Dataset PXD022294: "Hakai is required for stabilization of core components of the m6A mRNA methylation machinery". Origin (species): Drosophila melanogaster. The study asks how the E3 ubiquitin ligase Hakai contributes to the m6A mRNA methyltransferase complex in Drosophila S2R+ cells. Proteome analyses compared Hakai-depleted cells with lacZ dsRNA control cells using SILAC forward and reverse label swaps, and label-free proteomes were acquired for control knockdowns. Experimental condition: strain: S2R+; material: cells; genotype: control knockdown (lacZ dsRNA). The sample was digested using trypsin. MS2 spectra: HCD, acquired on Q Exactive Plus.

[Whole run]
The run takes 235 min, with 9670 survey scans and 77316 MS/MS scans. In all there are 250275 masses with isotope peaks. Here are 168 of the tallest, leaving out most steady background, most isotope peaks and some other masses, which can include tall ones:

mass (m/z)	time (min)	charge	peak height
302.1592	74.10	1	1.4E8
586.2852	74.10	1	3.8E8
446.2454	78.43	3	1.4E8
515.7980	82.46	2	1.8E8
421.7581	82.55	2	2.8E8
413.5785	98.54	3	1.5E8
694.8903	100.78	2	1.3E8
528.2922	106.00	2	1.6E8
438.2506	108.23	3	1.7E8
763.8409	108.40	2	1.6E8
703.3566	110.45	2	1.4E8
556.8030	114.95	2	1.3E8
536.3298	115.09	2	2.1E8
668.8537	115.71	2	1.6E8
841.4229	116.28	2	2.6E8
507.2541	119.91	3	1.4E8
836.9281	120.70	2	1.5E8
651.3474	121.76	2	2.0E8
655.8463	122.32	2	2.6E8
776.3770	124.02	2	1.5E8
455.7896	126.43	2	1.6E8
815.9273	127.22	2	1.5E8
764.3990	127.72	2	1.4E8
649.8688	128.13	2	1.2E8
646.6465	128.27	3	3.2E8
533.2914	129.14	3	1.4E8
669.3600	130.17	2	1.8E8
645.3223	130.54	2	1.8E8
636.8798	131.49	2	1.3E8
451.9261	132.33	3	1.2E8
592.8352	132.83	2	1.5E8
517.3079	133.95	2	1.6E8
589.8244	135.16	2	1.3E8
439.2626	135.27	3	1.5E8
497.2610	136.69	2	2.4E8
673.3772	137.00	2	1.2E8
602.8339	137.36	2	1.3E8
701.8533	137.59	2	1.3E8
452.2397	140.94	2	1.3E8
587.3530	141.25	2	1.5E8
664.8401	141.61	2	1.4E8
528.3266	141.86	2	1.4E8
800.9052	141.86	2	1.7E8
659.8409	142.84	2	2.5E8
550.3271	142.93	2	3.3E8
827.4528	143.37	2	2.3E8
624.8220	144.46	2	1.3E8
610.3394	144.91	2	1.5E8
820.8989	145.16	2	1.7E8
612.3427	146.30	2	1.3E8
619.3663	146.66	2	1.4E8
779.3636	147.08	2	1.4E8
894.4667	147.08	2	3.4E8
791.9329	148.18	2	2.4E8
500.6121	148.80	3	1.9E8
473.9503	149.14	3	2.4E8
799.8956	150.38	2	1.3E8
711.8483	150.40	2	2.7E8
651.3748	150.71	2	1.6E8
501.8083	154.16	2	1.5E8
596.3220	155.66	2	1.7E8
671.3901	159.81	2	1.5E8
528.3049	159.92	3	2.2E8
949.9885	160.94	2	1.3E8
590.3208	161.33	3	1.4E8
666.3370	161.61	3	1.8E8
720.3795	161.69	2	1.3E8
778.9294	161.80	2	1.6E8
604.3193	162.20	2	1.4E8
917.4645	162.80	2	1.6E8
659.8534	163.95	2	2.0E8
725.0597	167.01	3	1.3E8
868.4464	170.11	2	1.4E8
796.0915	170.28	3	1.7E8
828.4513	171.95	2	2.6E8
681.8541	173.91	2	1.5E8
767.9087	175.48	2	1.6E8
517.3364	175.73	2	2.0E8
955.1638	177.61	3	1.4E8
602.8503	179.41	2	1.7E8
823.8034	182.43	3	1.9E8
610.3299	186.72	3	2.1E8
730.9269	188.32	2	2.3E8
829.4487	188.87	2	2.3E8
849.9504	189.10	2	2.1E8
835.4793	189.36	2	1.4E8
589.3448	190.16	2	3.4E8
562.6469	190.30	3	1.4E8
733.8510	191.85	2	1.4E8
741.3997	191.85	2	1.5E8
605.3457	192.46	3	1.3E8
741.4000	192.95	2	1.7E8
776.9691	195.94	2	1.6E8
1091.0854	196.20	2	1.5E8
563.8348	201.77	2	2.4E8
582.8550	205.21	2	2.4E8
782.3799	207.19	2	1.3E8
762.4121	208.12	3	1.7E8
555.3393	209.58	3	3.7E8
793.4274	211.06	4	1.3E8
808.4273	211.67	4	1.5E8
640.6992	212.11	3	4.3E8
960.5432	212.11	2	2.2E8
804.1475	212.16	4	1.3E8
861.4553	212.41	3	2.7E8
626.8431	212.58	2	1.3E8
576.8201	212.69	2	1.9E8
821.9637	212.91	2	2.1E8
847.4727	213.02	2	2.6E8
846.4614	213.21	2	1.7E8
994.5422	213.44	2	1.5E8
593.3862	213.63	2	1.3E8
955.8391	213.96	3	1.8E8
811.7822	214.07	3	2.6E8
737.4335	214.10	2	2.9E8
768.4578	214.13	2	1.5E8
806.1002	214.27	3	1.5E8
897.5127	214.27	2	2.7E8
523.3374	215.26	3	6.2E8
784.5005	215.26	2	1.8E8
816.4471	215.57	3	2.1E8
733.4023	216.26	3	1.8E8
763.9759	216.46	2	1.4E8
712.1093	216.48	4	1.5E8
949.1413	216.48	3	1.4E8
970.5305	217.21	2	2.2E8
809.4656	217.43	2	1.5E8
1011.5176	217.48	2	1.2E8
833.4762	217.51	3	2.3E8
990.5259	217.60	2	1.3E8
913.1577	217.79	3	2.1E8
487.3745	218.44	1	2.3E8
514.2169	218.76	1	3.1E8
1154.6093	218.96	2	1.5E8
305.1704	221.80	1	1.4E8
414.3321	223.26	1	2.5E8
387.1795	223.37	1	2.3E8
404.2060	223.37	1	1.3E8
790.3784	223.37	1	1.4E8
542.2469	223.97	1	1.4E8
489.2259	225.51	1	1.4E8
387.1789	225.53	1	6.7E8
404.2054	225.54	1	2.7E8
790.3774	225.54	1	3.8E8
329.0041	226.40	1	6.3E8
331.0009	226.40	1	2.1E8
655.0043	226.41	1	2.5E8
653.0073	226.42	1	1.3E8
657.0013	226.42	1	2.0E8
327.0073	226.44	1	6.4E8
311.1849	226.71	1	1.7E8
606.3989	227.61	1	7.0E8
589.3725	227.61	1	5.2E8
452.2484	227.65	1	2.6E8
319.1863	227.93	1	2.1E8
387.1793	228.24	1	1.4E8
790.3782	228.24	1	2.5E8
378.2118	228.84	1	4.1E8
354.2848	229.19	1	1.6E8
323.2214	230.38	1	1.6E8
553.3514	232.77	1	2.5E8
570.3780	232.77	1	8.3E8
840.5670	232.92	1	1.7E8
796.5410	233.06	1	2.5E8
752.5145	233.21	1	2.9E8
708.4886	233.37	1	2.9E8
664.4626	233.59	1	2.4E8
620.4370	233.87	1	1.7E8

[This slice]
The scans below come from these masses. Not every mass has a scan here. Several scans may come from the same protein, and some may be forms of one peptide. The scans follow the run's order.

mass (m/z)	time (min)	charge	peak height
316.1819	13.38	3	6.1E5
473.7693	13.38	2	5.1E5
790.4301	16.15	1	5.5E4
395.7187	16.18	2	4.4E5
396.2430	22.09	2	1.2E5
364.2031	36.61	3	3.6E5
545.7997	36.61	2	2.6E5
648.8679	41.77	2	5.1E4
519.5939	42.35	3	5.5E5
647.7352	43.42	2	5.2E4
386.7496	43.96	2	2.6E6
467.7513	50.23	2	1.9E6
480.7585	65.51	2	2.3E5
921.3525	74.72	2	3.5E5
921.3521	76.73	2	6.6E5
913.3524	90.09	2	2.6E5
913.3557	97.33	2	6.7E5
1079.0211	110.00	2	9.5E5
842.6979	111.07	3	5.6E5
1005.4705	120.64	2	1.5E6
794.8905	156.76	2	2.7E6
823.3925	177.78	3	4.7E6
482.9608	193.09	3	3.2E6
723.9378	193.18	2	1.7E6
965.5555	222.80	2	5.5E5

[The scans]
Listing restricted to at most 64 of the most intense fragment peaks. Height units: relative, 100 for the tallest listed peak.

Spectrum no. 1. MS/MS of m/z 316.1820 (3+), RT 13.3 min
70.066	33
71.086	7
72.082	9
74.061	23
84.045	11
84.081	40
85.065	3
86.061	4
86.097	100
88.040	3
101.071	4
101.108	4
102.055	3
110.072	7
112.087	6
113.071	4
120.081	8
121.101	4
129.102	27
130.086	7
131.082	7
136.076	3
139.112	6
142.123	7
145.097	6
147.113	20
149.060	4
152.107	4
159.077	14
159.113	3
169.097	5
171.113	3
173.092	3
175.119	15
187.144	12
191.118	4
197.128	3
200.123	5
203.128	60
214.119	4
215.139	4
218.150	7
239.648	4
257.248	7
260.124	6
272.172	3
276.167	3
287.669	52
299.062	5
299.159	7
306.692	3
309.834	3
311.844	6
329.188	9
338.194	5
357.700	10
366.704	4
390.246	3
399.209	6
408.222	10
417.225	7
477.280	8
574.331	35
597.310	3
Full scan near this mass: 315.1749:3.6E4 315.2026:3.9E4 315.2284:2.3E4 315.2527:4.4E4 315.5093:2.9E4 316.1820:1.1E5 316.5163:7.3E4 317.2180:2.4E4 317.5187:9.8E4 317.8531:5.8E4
Peptide: LTGTPSSKR, 99%
Explained peaks: 70.07 (immonium P); 74.06 (immonium T); 84.08 (immonium K-NH3); 86.10 (immonium L/I); 101.11 (immonium K); 112.09 (immonium R-NH3); 131.08 (internal TG-CO); 159.08 (internal TG); 175.12 (y1); 187.14 (a2); 197.13 (b2-H2O); 215.14 (b2); 260.12 (internal TGT); 287.67 (y5 2+); 329.19 (y6-H2O 2+); 338.19 (y6 2+); 357.70 (y7-H2O 2+); 366.70 (y7 2+); 390.25 (y3); 408.22 (y8-H2O 2+); 417.23 (y8 2+); 477.28 (y4); 574.33 (y5)

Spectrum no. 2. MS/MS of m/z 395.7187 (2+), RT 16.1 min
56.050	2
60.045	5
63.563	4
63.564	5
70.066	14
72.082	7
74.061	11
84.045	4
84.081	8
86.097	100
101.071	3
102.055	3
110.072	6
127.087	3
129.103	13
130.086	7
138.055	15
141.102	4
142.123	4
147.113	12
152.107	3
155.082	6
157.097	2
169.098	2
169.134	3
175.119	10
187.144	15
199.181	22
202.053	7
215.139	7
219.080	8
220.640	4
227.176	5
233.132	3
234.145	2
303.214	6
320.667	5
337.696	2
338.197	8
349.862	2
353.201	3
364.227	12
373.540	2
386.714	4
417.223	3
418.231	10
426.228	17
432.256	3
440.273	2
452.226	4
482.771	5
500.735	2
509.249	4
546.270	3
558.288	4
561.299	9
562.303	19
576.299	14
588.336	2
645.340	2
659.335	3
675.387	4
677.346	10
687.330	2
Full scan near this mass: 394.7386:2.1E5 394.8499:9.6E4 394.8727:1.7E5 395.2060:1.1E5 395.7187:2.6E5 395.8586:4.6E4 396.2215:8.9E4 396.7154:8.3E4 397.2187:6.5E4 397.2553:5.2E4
Compared with scan 1, this peptide measures about 156.10 Da lighter. Shared peaks include scan 1's b2. Moved by the same mass: that scan's y3 to 234.15 (y2 here), y5 to 418.23 (y4 here).
Peptide: LTGTPSSK, 95%
Explained peaks: 60.05 (immonium S); 70.07 (immonium P); 74.06 (immonium T); 84.08 (immonium K-NH3); 86.10 (immonium L/I); 129.10 (y1-H2O); 130.09 (y1-NH3); 147.11 (y1); 187.14 (a2); 215.14 (b2); 234.15 (y2); 386.71 (precursor-H2O 2+); 418.23 (y4); 558.29 (y6-H2O); 576.30 (y6); 659.34 (y7-H2O); 677.35 (y7)

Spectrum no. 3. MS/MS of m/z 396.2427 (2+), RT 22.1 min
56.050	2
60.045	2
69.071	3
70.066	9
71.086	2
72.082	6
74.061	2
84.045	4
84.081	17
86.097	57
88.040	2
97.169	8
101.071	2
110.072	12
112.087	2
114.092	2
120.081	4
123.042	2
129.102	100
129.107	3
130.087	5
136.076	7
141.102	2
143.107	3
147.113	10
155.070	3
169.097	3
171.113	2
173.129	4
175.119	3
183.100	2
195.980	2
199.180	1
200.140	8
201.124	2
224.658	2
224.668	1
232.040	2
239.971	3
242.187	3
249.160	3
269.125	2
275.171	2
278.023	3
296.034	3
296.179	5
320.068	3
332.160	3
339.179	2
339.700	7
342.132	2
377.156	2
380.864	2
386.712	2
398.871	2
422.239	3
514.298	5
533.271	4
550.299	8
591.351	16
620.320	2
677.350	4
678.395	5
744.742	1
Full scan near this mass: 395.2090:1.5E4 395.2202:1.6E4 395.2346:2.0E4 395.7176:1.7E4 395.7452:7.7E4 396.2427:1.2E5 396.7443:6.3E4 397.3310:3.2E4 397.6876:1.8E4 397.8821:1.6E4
Peptide: IKQFGAK, 90%
Explained peaks: 84.05 (immonium Q-NH3); 84.08 (immonium K-NH3); 86.10 (immonium L/I); 101.07 (immonium Q); 120.08 (immonium F); 129.10 (y1-H2O); 130.09 (y1-NH3); 147.11 (y1); 200.14 (y2-H2O); 201.12 (y2-NH3); 242.19 (b2); 275.17 (y3); 339.70 (y6 2+); 422.24 (y4); 533.27 (y5-NH3); 550.30 (y5); 678.40 (y6)

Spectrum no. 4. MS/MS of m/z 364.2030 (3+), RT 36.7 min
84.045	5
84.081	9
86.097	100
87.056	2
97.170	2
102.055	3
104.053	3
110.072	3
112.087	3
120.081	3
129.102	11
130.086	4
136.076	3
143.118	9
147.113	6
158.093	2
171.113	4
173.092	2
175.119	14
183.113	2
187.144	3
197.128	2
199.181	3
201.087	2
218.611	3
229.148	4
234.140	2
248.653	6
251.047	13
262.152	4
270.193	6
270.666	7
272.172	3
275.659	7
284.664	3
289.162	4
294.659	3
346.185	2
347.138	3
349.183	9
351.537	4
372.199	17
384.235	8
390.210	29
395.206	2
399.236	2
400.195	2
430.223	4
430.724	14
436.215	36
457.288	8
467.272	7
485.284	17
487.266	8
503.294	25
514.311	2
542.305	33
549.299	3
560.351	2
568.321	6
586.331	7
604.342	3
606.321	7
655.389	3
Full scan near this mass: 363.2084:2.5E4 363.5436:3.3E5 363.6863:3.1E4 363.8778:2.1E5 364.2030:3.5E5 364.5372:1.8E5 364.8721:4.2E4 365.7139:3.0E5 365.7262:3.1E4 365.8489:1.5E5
Peptide: RTGGIGLSSSR, 99%
Explained peaks: 86.10 (immonium L/I); 112.09 (immonium R-NH3); 143.12 (internal GI-CO); 158.09 (b3 2+); 171.11 (internal GI); 175.12 (y1); 218.61 (y4 2+); 234.14 (b5-H2O 2+); 262.15 (y2); 294.66 (y6-H2O 2+); 349.18 (y3); 372.20 (b4); 436.22 (y4); 457.29 (a5); 467.27 (b5-H2O); 485.28 (b5); 514.31 (a6); 542.31 (b6); 549.30 (y5); 606.32 (y6); 655.39 (b7)

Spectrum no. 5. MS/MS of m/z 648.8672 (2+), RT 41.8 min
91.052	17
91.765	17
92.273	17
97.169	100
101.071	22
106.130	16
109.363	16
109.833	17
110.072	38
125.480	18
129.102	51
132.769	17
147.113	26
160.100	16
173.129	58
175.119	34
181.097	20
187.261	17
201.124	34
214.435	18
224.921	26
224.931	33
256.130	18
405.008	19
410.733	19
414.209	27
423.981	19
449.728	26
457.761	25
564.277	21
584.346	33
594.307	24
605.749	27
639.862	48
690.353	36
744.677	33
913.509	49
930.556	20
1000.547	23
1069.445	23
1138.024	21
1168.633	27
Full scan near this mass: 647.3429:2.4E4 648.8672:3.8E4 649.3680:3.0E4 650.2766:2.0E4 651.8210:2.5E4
Peptide: KPASPVAATTPTR, 85%; else other, 15%
Explained peaks: 175.12 (y1); 639.86 (precursor-H2O 2+); 913.51 (y9); 1000.55 (y10); 1168.63 (y12)

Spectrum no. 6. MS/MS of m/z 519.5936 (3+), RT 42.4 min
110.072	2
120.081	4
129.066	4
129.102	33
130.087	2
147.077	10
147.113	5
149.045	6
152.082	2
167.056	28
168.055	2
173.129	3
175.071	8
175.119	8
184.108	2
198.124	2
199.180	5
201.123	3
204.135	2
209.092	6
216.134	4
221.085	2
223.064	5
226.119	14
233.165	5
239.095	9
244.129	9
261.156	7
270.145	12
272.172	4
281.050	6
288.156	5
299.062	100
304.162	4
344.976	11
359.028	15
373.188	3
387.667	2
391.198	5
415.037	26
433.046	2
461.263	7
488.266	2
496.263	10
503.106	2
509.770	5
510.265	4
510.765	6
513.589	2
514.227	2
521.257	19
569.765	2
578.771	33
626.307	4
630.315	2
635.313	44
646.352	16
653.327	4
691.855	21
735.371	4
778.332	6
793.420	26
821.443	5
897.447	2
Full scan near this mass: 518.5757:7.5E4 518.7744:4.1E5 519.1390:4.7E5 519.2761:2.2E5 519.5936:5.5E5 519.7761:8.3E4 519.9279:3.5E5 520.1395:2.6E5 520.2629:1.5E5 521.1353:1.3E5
Peptide: no peptide assigned

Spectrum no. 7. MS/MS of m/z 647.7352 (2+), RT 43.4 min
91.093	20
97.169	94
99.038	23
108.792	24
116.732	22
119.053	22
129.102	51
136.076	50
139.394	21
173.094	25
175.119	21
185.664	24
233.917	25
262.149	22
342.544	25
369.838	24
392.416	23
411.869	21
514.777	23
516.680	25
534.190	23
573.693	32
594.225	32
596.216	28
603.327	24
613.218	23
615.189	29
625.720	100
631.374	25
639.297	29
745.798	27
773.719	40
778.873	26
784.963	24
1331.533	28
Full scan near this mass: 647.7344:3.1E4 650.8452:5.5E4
Peptide: unknown

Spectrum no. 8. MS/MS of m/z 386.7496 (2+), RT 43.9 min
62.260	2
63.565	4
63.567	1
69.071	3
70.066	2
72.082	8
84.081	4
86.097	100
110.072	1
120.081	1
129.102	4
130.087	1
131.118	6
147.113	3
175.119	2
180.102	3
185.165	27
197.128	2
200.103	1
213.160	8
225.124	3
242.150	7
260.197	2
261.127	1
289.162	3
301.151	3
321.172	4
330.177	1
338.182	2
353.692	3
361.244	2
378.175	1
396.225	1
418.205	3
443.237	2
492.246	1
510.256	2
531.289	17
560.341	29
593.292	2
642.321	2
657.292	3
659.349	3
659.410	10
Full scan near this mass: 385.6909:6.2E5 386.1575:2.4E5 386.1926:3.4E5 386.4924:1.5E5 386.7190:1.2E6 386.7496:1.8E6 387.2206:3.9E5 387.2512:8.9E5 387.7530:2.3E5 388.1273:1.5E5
Peptide: AQVLTLK, 20%; else AAVAVTLK, 5%; else LNLATLK, 5%; else other, 70%
Explained peaks under the best match: 72.08 (immonium V); 84.08 (immonium K-NH3); 86.10 (immonium L/I); 129.10 (y1-H2O); 130.09 (y1-NH3); 147.11 (y1); 185.17 (internal VL-CO); 200.10 (b2); 213.16 (internal VL); 260.20 (y2); 361.24 (y3)

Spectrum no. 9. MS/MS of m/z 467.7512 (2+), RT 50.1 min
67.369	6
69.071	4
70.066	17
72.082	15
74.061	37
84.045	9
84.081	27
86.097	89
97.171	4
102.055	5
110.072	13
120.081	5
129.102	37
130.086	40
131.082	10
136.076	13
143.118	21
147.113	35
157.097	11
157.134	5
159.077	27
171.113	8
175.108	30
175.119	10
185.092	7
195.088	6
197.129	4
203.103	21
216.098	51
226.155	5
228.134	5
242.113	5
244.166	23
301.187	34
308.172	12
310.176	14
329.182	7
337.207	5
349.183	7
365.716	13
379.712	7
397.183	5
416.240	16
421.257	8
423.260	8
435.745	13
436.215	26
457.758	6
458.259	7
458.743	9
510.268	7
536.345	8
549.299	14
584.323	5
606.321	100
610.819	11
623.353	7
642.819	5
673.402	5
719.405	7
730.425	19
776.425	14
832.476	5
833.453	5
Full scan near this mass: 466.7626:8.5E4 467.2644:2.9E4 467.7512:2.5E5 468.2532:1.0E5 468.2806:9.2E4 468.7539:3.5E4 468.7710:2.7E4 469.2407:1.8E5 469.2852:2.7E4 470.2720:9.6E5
Compared with scan 4, this peptide measures about 156.10 Da lighter. Recurring here: scan 4's y1, y3, y4, y5 and y6. Moved by the same mass: scan 4's b4 to 216.10 (b3 here), b5 to 329.18 (b4 here).
Peptide: TGGIGLSSSR, 99%
Explained peaks: 74.06 (a1); 86.10 (immonium L/I); 131.08 (a2); 143.12 (internal GI-CO); 159.08 (b2); 171.11 (internal GI); 175.12 (y1); 216.10 (b3); 228.13 (internal GGI); 301.19 (a4); 329.18 (b4); 349.18 (y3); 379.71 (y8-H2O 2+); 436.22 (y4); 458.74 (precursor-H2O 2+); 549.30 (y5); 606.32 (y6); 719.41 (y7); 776.43 (y8); 833.45 (y9)

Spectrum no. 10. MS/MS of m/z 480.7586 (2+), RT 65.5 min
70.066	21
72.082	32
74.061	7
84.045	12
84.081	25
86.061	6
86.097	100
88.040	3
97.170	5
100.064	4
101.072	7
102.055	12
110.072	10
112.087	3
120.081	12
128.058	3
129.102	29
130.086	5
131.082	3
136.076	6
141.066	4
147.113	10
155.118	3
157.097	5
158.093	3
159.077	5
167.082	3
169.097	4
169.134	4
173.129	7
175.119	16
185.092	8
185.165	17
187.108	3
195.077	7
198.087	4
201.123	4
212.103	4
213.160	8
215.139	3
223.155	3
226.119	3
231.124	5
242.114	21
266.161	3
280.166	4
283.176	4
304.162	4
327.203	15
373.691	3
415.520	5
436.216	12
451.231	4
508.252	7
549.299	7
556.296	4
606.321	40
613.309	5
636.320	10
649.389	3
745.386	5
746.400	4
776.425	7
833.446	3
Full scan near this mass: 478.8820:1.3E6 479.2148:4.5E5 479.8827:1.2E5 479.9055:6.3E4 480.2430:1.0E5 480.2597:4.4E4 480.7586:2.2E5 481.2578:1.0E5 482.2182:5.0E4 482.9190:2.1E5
Compared with scan 9, the neutral mass is about 26.01 Da heavier. The peaks in common include scan 9's y1, y4, y5, y6, y8 and y9. Moved by the same mass: that scan's b2 to 185.09, b3 to 242.11.
Peptide: [Delta:H(2)C(2)]-TGGIGLSSSR, 85%; else other, 15%
Explained peaks: 74.06 (immonium T); 86.10 (immonium L/I); 112.09 (immonium R-NH3); 157.10 (a2); 158.09 (y1-NH3); 167.08 (b2-H2O); 175.12 (y1); 185.09 (b2); 242.11 (b3); 436.22 (y4); 549.30 (y5); 606.32 (y6); 776.43 (y8); 833.45 (y9)

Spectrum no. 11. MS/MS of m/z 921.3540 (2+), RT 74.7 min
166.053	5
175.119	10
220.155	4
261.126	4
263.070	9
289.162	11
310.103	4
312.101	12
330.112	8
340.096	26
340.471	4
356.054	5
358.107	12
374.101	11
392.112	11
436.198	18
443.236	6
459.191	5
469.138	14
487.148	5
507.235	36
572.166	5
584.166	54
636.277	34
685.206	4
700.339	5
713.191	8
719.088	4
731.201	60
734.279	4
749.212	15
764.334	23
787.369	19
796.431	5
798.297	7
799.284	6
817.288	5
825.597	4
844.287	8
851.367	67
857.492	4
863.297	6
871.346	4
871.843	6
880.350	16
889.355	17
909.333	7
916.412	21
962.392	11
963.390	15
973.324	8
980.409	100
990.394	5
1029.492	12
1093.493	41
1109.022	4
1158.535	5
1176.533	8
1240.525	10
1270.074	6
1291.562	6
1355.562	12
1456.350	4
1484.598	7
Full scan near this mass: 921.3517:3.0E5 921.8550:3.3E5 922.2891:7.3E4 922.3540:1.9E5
Peptide: EC[Nethylmaleimide]EDM[Oxidation]IESQEAM[Oxidation]NR, 99%
Explained peaks: 175.12 (y1); 261.13 (internal M[Oxidation]I); 263.07 (internal DM[Oxidation]); 289.16 (y2); 330.11 (a2); 340.10 (b2-H2O); 358.11 (b2); 374.10 (internal EDM[Oxidation]-H2O); 392.11 (internal EDM[Oxidation]); 436.20 (y3); 443.24 (y4-CH4SO); 469.14 (b3-H2O); 487.15 (b3); 507.24 (y4); 584.17 (b4-H2O); 636.28 (y5); 700.34 (y6-CH4SO); 731.20 (b5-H2O); 749.21 (b5); 764.33 (y6); 787.37 (y7-CH4SO); 798.30 (b6-CH4SO); 844.29 (b6-H2O); 851.37 (y7); 889.36 (precursor-CH4SO 2+); 916.41 (y8-CH4SO); 962.39 (y8-H2O); 963.39 (y8-NH3); 973.32 (b7-H2O); 980.41 (y8); 1029.49 (y9-CH4SO); 1093.49 (y9); 1176.53 (y10-CH4SO); 1240.53 (y10); 1291.56 (y11-CH4SO); 1355.56 (y11); 1484.60 (y12)

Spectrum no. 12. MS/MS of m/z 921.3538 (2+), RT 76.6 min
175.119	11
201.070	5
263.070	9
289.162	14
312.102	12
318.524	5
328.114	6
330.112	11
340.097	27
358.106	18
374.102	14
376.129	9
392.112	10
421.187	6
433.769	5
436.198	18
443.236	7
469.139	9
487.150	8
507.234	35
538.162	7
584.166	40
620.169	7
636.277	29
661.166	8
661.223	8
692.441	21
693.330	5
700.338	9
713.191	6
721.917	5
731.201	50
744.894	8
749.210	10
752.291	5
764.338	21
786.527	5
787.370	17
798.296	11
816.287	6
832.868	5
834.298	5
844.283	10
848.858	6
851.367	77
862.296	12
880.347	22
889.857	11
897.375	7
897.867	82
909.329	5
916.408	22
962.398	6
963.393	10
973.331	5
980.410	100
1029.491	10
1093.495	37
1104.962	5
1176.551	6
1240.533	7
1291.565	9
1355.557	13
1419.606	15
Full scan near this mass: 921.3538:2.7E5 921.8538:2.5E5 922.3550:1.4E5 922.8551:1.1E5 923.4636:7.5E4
Same precursor as scan 11, but 2 min later. The peaks in common include scan 11's y4, y5, y6, y7, y8, y9, y10 and y11.
Peptide: EC[Nethylmaleimide]EDM[Oxidation]IESQEAM[Oxidation]NR, 99%
Explained peaks: 175.12 (y1); 263.07 (internal DM[Oxidation]); 289.16 (y2); 330.11 (a2); 340.10 (b2-H2O); 358.11 (b2); 374.10 (internal EDM[Oxidation]-H2O); 392.11 (internal EDM[Oxidation]); 436.20 (y3); 443.24 (y4-CH4SO); 469.14 (b3-H2O); 487.15 (b3); 507.23 (y4); 584.17 (b4-H2O); 620.17 (internal C[Nethylmaleimide]EDM[Oxidation]); 636.28 (y5); 700.34 (y6-CH4SO); 731.20 (b5-H2O); 749.21 (b5); 764.34 (y6); 787.37 (y7-CH4SO); 798.30 (b6-CH4SO); 834.30 (a6); 844.28 (b6-H2O); 851.37 (y7); 862.30 (b6); 916.41 (y8-CH4SO); 962.40 (y8-H2O); 963.39 (y8-NH3); 973.33 (b7-H2O); 980.41 (y8); 1029.49 (y9-CH4SO); 1093.50 (y9); 1240.53 (y10); 1291.57 (y11-CH4SO); 1355.56 (y11)

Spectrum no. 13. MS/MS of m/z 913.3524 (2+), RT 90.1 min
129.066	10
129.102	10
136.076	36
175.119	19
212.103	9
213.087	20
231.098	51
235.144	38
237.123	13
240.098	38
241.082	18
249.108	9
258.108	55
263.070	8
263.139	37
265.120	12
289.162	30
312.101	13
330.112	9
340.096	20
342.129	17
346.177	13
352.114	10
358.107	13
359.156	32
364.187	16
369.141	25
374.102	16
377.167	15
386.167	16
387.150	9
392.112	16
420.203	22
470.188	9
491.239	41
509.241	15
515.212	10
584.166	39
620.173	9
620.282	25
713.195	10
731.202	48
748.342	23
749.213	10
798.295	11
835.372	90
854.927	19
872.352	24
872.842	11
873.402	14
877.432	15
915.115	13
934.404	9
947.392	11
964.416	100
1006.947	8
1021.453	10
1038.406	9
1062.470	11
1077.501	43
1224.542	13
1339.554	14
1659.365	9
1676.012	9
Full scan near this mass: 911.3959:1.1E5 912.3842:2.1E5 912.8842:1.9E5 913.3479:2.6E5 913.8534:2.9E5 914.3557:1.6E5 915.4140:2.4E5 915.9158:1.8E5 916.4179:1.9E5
Compared with scan 12, the neutral mass is about 16.00 Da lighter. Shared peaks include that scan's b2, b5, y1 and y2. Moved by the same mass: scan 12's y3 to 420.20, y4 to 491.24, y5 to 620.28, y6 to 748.34, y7 to 835.37.
Peptide: EC[Nethylmaleimide]EDM[Oxidation]IESQEAMNR, 99%
Explained peaks: 175.12 (y1); 240.10 (internal QE-H2O); 258.11 (internal QE); 263.07 (internal DM[Oxidation]); 289.16 (y2); 330.11 (a2); 340.10 (b2-H2O); 358.11 (b2); 374.10 (internal EDM[Oxidation]-H2O); 392.11 (internal EDM[Oxidation]); 420.20 (y3); 491.24 (y4); 584.17 (b4-H2O); 620.17 (internal C[Nethylmaleimide]EDM[Oxidation]); 620.28 (y5); 731.20 (b5-H2O); 748.34 (y6); 749.21 (b5); 798.30 (b6-CH4SO); 835.37 (y7); 947.39 (y8-NH3); 964.42 (y8); 1077.50 (y9); 1224.54 (y10); 1339.55 (y11)

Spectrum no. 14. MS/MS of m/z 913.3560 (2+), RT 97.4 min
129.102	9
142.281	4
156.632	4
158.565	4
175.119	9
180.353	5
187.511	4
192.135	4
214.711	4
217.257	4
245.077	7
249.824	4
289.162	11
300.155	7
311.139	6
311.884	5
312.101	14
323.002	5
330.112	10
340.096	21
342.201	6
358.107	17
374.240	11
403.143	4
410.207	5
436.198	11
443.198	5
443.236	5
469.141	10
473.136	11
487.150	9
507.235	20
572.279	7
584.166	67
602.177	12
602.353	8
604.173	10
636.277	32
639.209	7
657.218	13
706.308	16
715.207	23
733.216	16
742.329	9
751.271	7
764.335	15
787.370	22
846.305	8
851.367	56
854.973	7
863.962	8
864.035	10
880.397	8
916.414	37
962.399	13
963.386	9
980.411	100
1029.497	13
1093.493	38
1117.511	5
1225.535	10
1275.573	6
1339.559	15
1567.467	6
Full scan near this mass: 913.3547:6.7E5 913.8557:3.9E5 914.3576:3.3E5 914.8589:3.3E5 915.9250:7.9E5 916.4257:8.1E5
Same precursor as scan 13, but 7 min later. A modification may sit on another residue here, which would move the fragments between the two sites. Recurring here: that scan's b2, y1, y2 and y11.
Peptide: EC[Nethylmaleimide]EDMIESQEAM[Oxidation]NR, 99%
Explained peaks: 175.12 (y1); 245.08 (internal ED); 289.16 (y2); 330.11 (a2); 340.10 (b2-H2O); 358.11 (b2); 436.20 (y3); 443.24 (y4-CH4SO); 469.14 (b3-H2O); 473.14 (internal C[Nethylmaleimide]ED); 487.15 (b3); 507.24 (y4); 572.28 (y5-CH4SO); 584.17 (b4-H2O); 602.18 (b4); 604.17 (internal C[Nethylmaleimide]EDM); 636.28 (y5); 715.21 (b5-H2O); 733.22 (b5); 764.34 (y6); 787.37 (y7-CH4SO); 846.31 (b6); 851.37 (y7); 916.41 (y8-CH4SO); 962.40 (y8-H2O); 963.39 (y8-NH3); 980.41 (y8); 1029.50 (y9-CH4SO); 1093.49 (y9); 1275.57 (y11-CH4SO); 1339.56 (y11)

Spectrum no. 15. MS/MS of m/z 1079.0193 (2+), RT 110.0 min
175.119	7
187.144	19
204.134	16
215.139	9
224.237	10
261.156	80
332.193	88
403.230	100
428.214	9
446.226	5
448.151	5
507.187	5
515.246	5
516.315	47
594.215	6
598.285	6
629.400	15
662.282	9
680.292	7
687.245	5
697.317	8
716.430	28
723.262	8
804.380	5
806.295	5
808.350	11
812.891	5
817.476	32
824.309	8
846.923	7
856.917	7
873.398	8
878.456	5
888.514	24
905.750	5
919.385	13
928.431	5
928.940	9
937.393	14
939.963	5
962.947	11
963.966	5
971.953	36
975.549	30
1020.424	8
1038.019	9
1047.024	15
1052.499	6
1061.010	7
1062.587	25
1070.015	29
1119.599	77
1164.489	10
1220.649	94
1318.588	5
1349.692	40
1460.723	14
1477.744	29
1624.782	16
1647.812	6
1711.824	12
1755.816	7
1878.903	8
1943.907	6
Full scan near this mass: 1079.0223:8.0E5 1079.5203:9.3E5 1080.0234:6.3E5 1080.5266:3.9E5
Peptide: TLSGSSM[Oxidation]QETGSSATSLLAAGGK, 99%
Explained peaks: 187.14 (a2); 204.13 (y2); 215.14 (b2); 261.16 (y3); 332.19 (y4); 403.23 (y5); 428.21 (b5-H2O); 446.23 (b5); 515.25 (b6-H2O); 516.32 (y6); 629.40 (y7); 662.28 (b7-H2O); 680.29 (b7); 716.43 (y8); 804.38 (y17-NH3 2+); 808.35 (b8); 812.89 (y17 2+); 817.48 (y9); 873.40 (b9-CH4SO); 888.51 (y10); 919.39 (b9-H2O); 928.43 (y20 2+); 928.94 (y20 2+ isotope); 937.39 (b9); 962.95 (y21-H2O 2+); 971.95 (y21 2+); 975.55 (y11); 1020.42 (b10-H2O); 1047.02 (precursor-CH4SO 2+); 1062.59 (y12); 1070.02 (precursor-H2O 2+); 1119.60 (y13); 1164.49 (b12-H2O); 1220.65 (y14); 1349.69 (y15); 1460.72 (y16-NH3); 1477.74 (y16); 1624.78 (y17); 1647.81 (y18-CH4SO); 1711.82 (y18); 1878.90 (y21-CH4SO)

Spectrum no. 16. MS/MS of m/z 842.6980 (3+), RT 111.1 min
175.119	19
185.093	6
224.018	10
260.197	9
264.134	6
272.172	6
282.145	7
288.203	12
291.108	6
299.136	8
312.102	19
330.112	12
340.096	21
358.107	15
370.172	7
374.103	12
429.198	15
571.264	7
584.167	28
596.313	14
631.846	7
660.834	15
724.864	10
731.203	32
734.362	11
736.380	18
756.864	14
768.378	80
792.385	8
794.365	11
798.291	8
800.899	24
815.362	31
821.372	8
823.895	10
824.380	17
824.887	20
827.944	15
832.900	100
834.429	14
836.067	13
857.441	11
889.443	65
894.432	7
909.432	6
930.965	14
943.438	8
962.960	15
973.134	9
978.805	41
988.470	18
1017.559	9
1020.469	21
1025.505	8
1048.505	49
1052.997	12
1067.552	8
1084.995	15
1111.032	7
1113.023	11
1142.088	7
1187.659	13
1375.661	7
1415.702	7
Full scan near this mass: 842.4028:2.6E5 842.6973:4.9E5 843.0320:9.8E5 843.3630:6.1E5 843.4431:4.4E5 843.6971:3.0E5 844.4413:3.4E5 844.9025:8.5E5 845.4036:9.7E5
Peptide: EC[Nethylmaleimide]EDM[Oxidation]IESQEAM[Oxidation]NREINSLK, 99%
Explained peaks: 260.20 (y2); 330.11 (a2); 340.10 (b2-H2O); 358.11 (b2); 584.17 (b4-H2O); 596.31 (y10 2+); 660.83 (y11 2+); 724.86 (y12 2+); 731.20 (b5-H2O); 736.38 (y13-CH4SO 2+); 768.38 (y13 2+); 800.90 (y14-CH4SO 2+); 821.37 (precursor-CH4SO 3+); 823.90 (y14-H2O 2+); 824.38 (y14-NH3 2+); 824.89 (y14-NH3 2+ isotope); 832.90 (y14 2+); 857.44 (y15-CH4SO 2+); 889.44 (y15 2+); 930.97 (y16-CH4SO 2+); 962.96 (y16 2+); 988.47 (y17-CH4SO 2+); 1020.47 (y17 2+); 1053.00 (y18-CH4SO 2+); 1085.00 (y18 2+)

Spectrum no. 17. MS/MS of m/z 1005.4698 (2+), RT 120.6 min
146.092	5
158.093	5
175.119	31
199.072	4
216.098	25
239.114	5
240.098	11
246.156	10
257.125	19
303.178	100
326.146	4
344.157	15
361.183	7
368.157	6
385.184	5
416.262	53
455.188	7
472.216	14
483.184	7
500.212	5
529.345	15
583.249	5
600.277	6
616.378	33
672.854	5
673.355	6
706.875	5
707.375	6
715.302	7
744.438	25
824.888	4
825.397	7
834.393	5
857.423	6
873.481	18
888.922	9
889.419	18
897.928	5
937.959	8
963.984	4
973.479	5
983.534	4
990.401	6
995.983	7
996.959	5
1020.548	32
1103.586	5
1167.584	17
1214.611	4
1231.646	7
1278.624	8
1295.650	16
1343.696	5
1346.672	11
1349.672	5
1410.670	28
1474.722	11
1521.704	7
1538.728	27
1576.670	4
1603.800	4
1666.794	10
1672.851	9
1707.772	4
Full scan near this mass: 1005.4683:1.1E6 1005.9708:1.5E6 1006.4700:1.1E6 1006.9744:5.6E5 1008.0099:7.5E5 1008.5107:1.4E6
Peptide: SQQQQDQM[Oxidation]FEQSIIGAR, 99%
Explained peaks: 158.09 (y1-NH3); 175.12 (y1); 199.07 (b2-NH3); 216.10 (b2); 246.16 (y2); 257.13 (internal QQ); 303.18 (y3); 326.15 (b3-H2O); 344.16 (b3); 385.18 (internal QQQ); 416.26 (y4); 455.19 (b4-NH3); 472.22 (b4); 500.21 (internal QQQD); 529.35 (y5); 583.25 (b5-NH3); 600.28 (b5); 616.38 (y6); 715.30 (b6); 744.44 (y7); 824.89 (y14-H2O 2+); 825.40 (y14-H2O 2+ isotope); 873.48 (y8); 888.92 (y15-H2O 2+); 889.42 (y15-NH3 2+); 897.93 (y15 2+); 973.48 (precursor-CH4SO 2+); 990.40 (b8); 996.96 (precursor-NH3 2+); 1020.55 (y9); 1103.59 (y10-CH4SO); 1167.58 (y10); 1231.65 (y11-CH4SO); 1278.62 (y11-NH3); 1295.65 (y11); 1346.67 (y12-CH4SO); 1410.67 (y12); 1474.72 (y13-CH4SO); 1521.70 (y13-NH3); 1538.73 (y13); 1576.67 (b13-H2O); 1666.79 (y14); 1707.77 (b14)

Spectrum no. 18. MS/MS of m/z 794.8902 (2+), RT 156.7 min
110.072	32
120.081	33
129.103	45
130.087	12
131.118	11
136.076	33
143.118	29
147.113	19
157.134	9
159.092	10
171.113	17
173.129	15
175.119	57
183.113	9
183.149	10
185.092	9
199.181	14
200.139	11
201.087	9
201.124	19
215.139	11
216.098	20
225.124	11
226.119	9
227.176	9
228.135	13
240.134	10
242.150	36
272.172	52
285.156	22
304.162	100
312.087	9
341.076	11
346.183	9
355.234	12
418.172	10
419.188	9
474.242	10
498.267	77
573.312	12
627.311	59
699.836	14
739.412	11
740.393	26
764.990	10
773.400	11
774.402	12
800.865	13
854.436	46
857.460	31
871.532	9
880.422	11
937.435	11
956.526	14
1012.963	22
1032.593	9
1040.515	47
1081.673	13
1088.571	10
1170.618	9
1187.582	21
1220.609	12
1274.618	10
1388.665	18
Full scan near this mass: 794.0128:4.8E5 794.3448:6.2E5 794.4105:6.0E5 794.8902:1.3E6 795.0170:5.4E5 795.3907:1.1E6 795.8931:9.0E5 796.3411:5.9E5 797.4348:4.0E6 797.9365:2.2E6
Peptide: ISGGSFWNIEPEPR, 99%
Explained peaks: 120.08 (immonium F); 159.09 (immonium W); 173.13 (a2); 175.12 (y1); 183.11 (b2-H2O); 201.12 (b2); 240.13 (b3-H2O); 272.17 (y2); 498.27 (y4); 627.31 (y5); 740.39 (y6); 854.44 (y7); 1040.52 (y8); 1187.58 (y9); 1274.62 (y10); 1388.67 (y12)

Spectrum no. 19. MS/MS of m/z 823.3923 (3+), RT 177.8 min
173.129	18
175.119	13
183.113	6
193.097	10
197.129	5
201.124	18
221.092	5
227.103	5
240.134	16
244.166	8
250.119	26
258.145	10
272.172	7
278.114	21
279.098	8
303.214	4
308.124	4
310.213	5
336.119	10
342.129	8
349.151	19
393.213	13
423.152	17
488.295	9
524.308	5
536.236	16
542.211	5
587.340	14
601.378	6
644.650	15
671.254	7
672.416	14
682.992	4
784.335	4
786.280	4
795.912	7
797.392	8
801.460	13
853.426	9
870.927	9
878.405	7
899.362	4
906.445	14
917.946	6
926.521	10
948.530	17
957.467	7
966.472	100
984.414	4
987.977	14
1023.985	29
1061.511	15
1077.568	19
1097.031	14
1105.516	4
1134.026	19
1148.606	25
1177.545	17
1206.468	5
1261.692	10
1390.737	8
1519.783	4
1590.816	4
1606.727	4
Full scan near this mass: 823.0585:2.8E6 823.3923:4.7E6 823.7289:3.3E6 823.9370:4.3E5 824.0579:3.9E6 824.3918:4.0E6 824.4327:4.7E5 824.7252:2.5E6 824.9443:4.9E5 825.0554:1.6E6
Peptide: LSGYDPEDAEELAEFEALNAKR isolated at M+1, 99%
Explained peaks: 173.13 (a2); 175.12 (y1); 183.11 (b2-H2O); 193.10 (internal GY-CO); 201.12 (b2); 221.09 (internal GY); 227.10 (internal PE); 240.13 (b3-H2O); 258.15 (b3); 279.10 (internal YD); 303.21 (y2); 308.12 (internal SGY); 336.12 (internal GYD); 342.13 (internal DPE); 423.15 (internal SGYD); 488.30 (y4); 536.24 (b5); 542.21 (internal PEDAE); 601.38 (y5); 671.25 (internal PEDAEE); 672.42 (y6); 795.91 (y14 2+); 801.46 (y7); 853.43 (y15 2+); 917.95 (y16 2+); 948.53 (y8); 957.47 (y17-H2O 2+); 966.47 (y17 2+); 1023.99 (y18 2+); 1077.57 (y9); 1105.52 (y19 2+); 1134.03 (y20 2+); 1148.61 (y10); 1177.55 (y21 2+); 1261.69 (y11); 1390.74 (y12); 1519.78 (y13); 1590.82 (y14)

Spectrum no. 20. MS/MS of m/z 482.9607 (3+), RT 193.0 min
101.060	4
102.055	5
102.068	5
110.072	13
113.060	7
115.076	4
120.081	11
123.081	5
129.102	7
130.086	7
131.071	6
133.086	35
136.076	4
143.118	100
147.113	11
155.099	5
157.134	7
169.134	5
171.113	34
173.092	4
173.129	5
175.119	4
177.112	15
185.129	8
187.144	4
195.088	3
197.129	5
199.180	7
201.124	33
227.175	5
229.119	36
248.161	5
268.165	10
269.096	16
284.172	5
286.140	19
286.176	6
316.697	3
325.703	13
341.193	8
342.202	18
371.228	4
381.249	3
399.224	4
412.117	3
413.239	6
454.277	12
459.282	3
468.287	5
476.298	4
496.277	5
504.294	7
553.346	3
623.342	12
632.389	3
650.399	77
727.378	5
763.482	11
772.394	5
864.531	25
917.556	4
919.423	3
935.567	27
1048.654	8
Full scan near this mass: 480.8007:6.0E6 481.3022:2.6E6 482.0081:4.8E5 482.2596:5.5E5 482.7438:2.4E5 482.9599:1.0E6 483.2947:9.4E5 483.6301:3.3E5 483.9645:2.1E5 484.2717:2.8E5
Peptide: AVDLLATLPVLGHK, 99%
Explained peaks: 110.07 (immonium H); 129.10 (y1-H2O); 130.09 (y1-NH3); 143.12 (a2); 147.11 (y1); 157.13 (internal LA-CO); 169.13 (internal PV-CO); 171.11 (b2); 173.09 (internal AT); 185.13 (internal LA); 195.09 (internal GH); 197.13 (internal PV); 199.18 (internal LL-CO); 201.12 (internal DL-CO); 227.18 (internal LL); 229.12 (internal DL); 268.17 (internal LAT-H2O); 284.17 (y2); 286.14 (b3); 286.18 (internal LAT); 325.70 (y6 2+); 341.19 (y3); 342.20 (internal DLL); 371.23 (a4); 399.22 (b4); 413.24 (internal DLLA); 454.28 (y4); 459.28 (y9-H2O 2+); 468.29 (y9 2+); 504.29 (internal PVLGH); 553.35 (y5); 650.40 (y6); 763.48 (y7); 864.53 (y8); 917.56 (y9-H2O); 935.57 (y9); 1048.65 (y10)

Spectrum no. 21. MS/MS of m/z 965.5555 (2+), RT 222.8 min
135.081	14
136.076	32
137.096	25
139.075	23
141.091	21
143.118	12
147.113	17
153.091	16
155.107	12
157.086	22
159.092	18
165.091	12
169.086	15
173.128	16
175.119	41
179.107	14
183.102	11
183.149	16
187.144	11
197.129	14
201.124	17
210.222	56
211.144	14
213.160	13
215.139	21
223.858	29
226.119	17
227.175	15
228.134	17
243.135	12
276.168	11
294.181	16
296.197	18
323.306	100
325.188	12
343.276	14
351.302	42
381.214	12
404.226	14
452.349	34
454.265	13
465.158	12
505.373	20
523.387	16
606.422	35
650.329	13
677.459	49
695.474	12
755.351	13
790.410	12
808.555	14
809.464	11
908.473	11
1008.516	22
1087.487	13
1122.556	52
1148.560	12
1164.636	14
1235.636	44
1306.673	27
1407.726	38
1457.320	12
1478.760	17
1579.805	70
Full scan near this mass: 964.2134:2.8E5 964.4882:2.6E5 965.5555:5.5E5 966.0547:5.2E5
Peptide: no confident match

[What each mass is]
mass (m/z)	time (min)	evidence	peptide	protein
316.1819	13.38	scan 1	LTGTPSSKR	zip
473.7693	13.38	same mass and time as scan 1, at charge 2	LTGTPSSKR	zip
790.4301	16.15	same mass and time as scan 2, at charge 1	LTGTPSSK	zip
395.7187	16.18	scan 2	LTGTPSSK	zip
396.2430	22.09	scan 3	IKQFGAK	Papst2
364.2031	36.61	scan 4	RTGGIGLSSSR	zip
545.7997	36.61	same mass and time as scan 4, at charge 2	RTGGIGLSSSR	zip
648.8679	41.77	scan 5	KPASPVAATTPTR	Tango5
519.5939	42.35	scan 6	no label	-
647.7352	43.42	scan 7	no label	-
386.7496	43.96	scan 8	AQVLTLK (only a guess)	-
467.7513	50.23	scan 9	TGGIGLSSSR	zip
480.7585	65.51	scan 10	[Delta:H(2)C(2)]-TGGIGLSSSR	zip
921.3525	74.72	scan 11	EC[Nethylmaleimide]EDM[Oxidation]IESQEAM[Oxidation]NR	zip
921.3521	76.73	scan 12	EC[Nethylmaleimide]EDM[Oxidation]IESQEAM[Oxidation]NR	zip
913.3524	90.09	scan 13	EC[Nethylmaleimide]EDM[Oxidation]IESQEAMNR	zip
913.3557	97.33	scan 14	EC[Nethylmaleimide]EDMIESQEAM[Oxidation]NR	zip
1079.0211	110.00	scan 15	TLSGSSM[Oxidation]QETGSSATSLLAAGGK	Tango5
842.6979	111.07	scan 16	EC[Nethylmaleimide]EDM[Oxidation]IESQEAM[Oxidation]NREINSLK	zip
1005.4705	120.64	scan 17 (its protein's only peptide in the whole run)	SQQQQDQM[Oxidation]FEQSIIGAR	ena (rests on one peptide)
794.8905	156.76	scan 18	ISGGSFWNIEPEPR	Papst2
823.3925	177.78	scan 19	LSGYDPEDAEELAEFEALNAKR isolated at M+1	Tango5
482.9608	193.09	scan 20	AVDLLATLPVLGHK	Tango5
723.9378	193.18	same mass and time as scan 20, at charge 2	AVDLLATLPVLGHK	Tango5
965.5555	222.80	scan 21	no label	-

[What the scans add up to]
- Scans 1, 2, 4, 9, 10, 11, 12, 13, 14 and 16: 6 peptides of Myosin heavy chain, non-muscle (zip, Q99323). These scans cover residues 1990-2009 and 2014-2033 of its 2057 residues.
- Scans 3 and 18: 2 peptides of Adenosine 3'-phospho 5'-phosphosulfate transporter 2 (Papst2, Q9VVD9). These scans cover residues 119-132 and 377-383 of its 396 residues.
- Scans 5, 15, 19 and 20: 4 peptides of FI17817p1 (Tango5, Q9W2S1). These scans cover residues 97-119, 309-330, 417-430 and 501-513 of its 530 residues.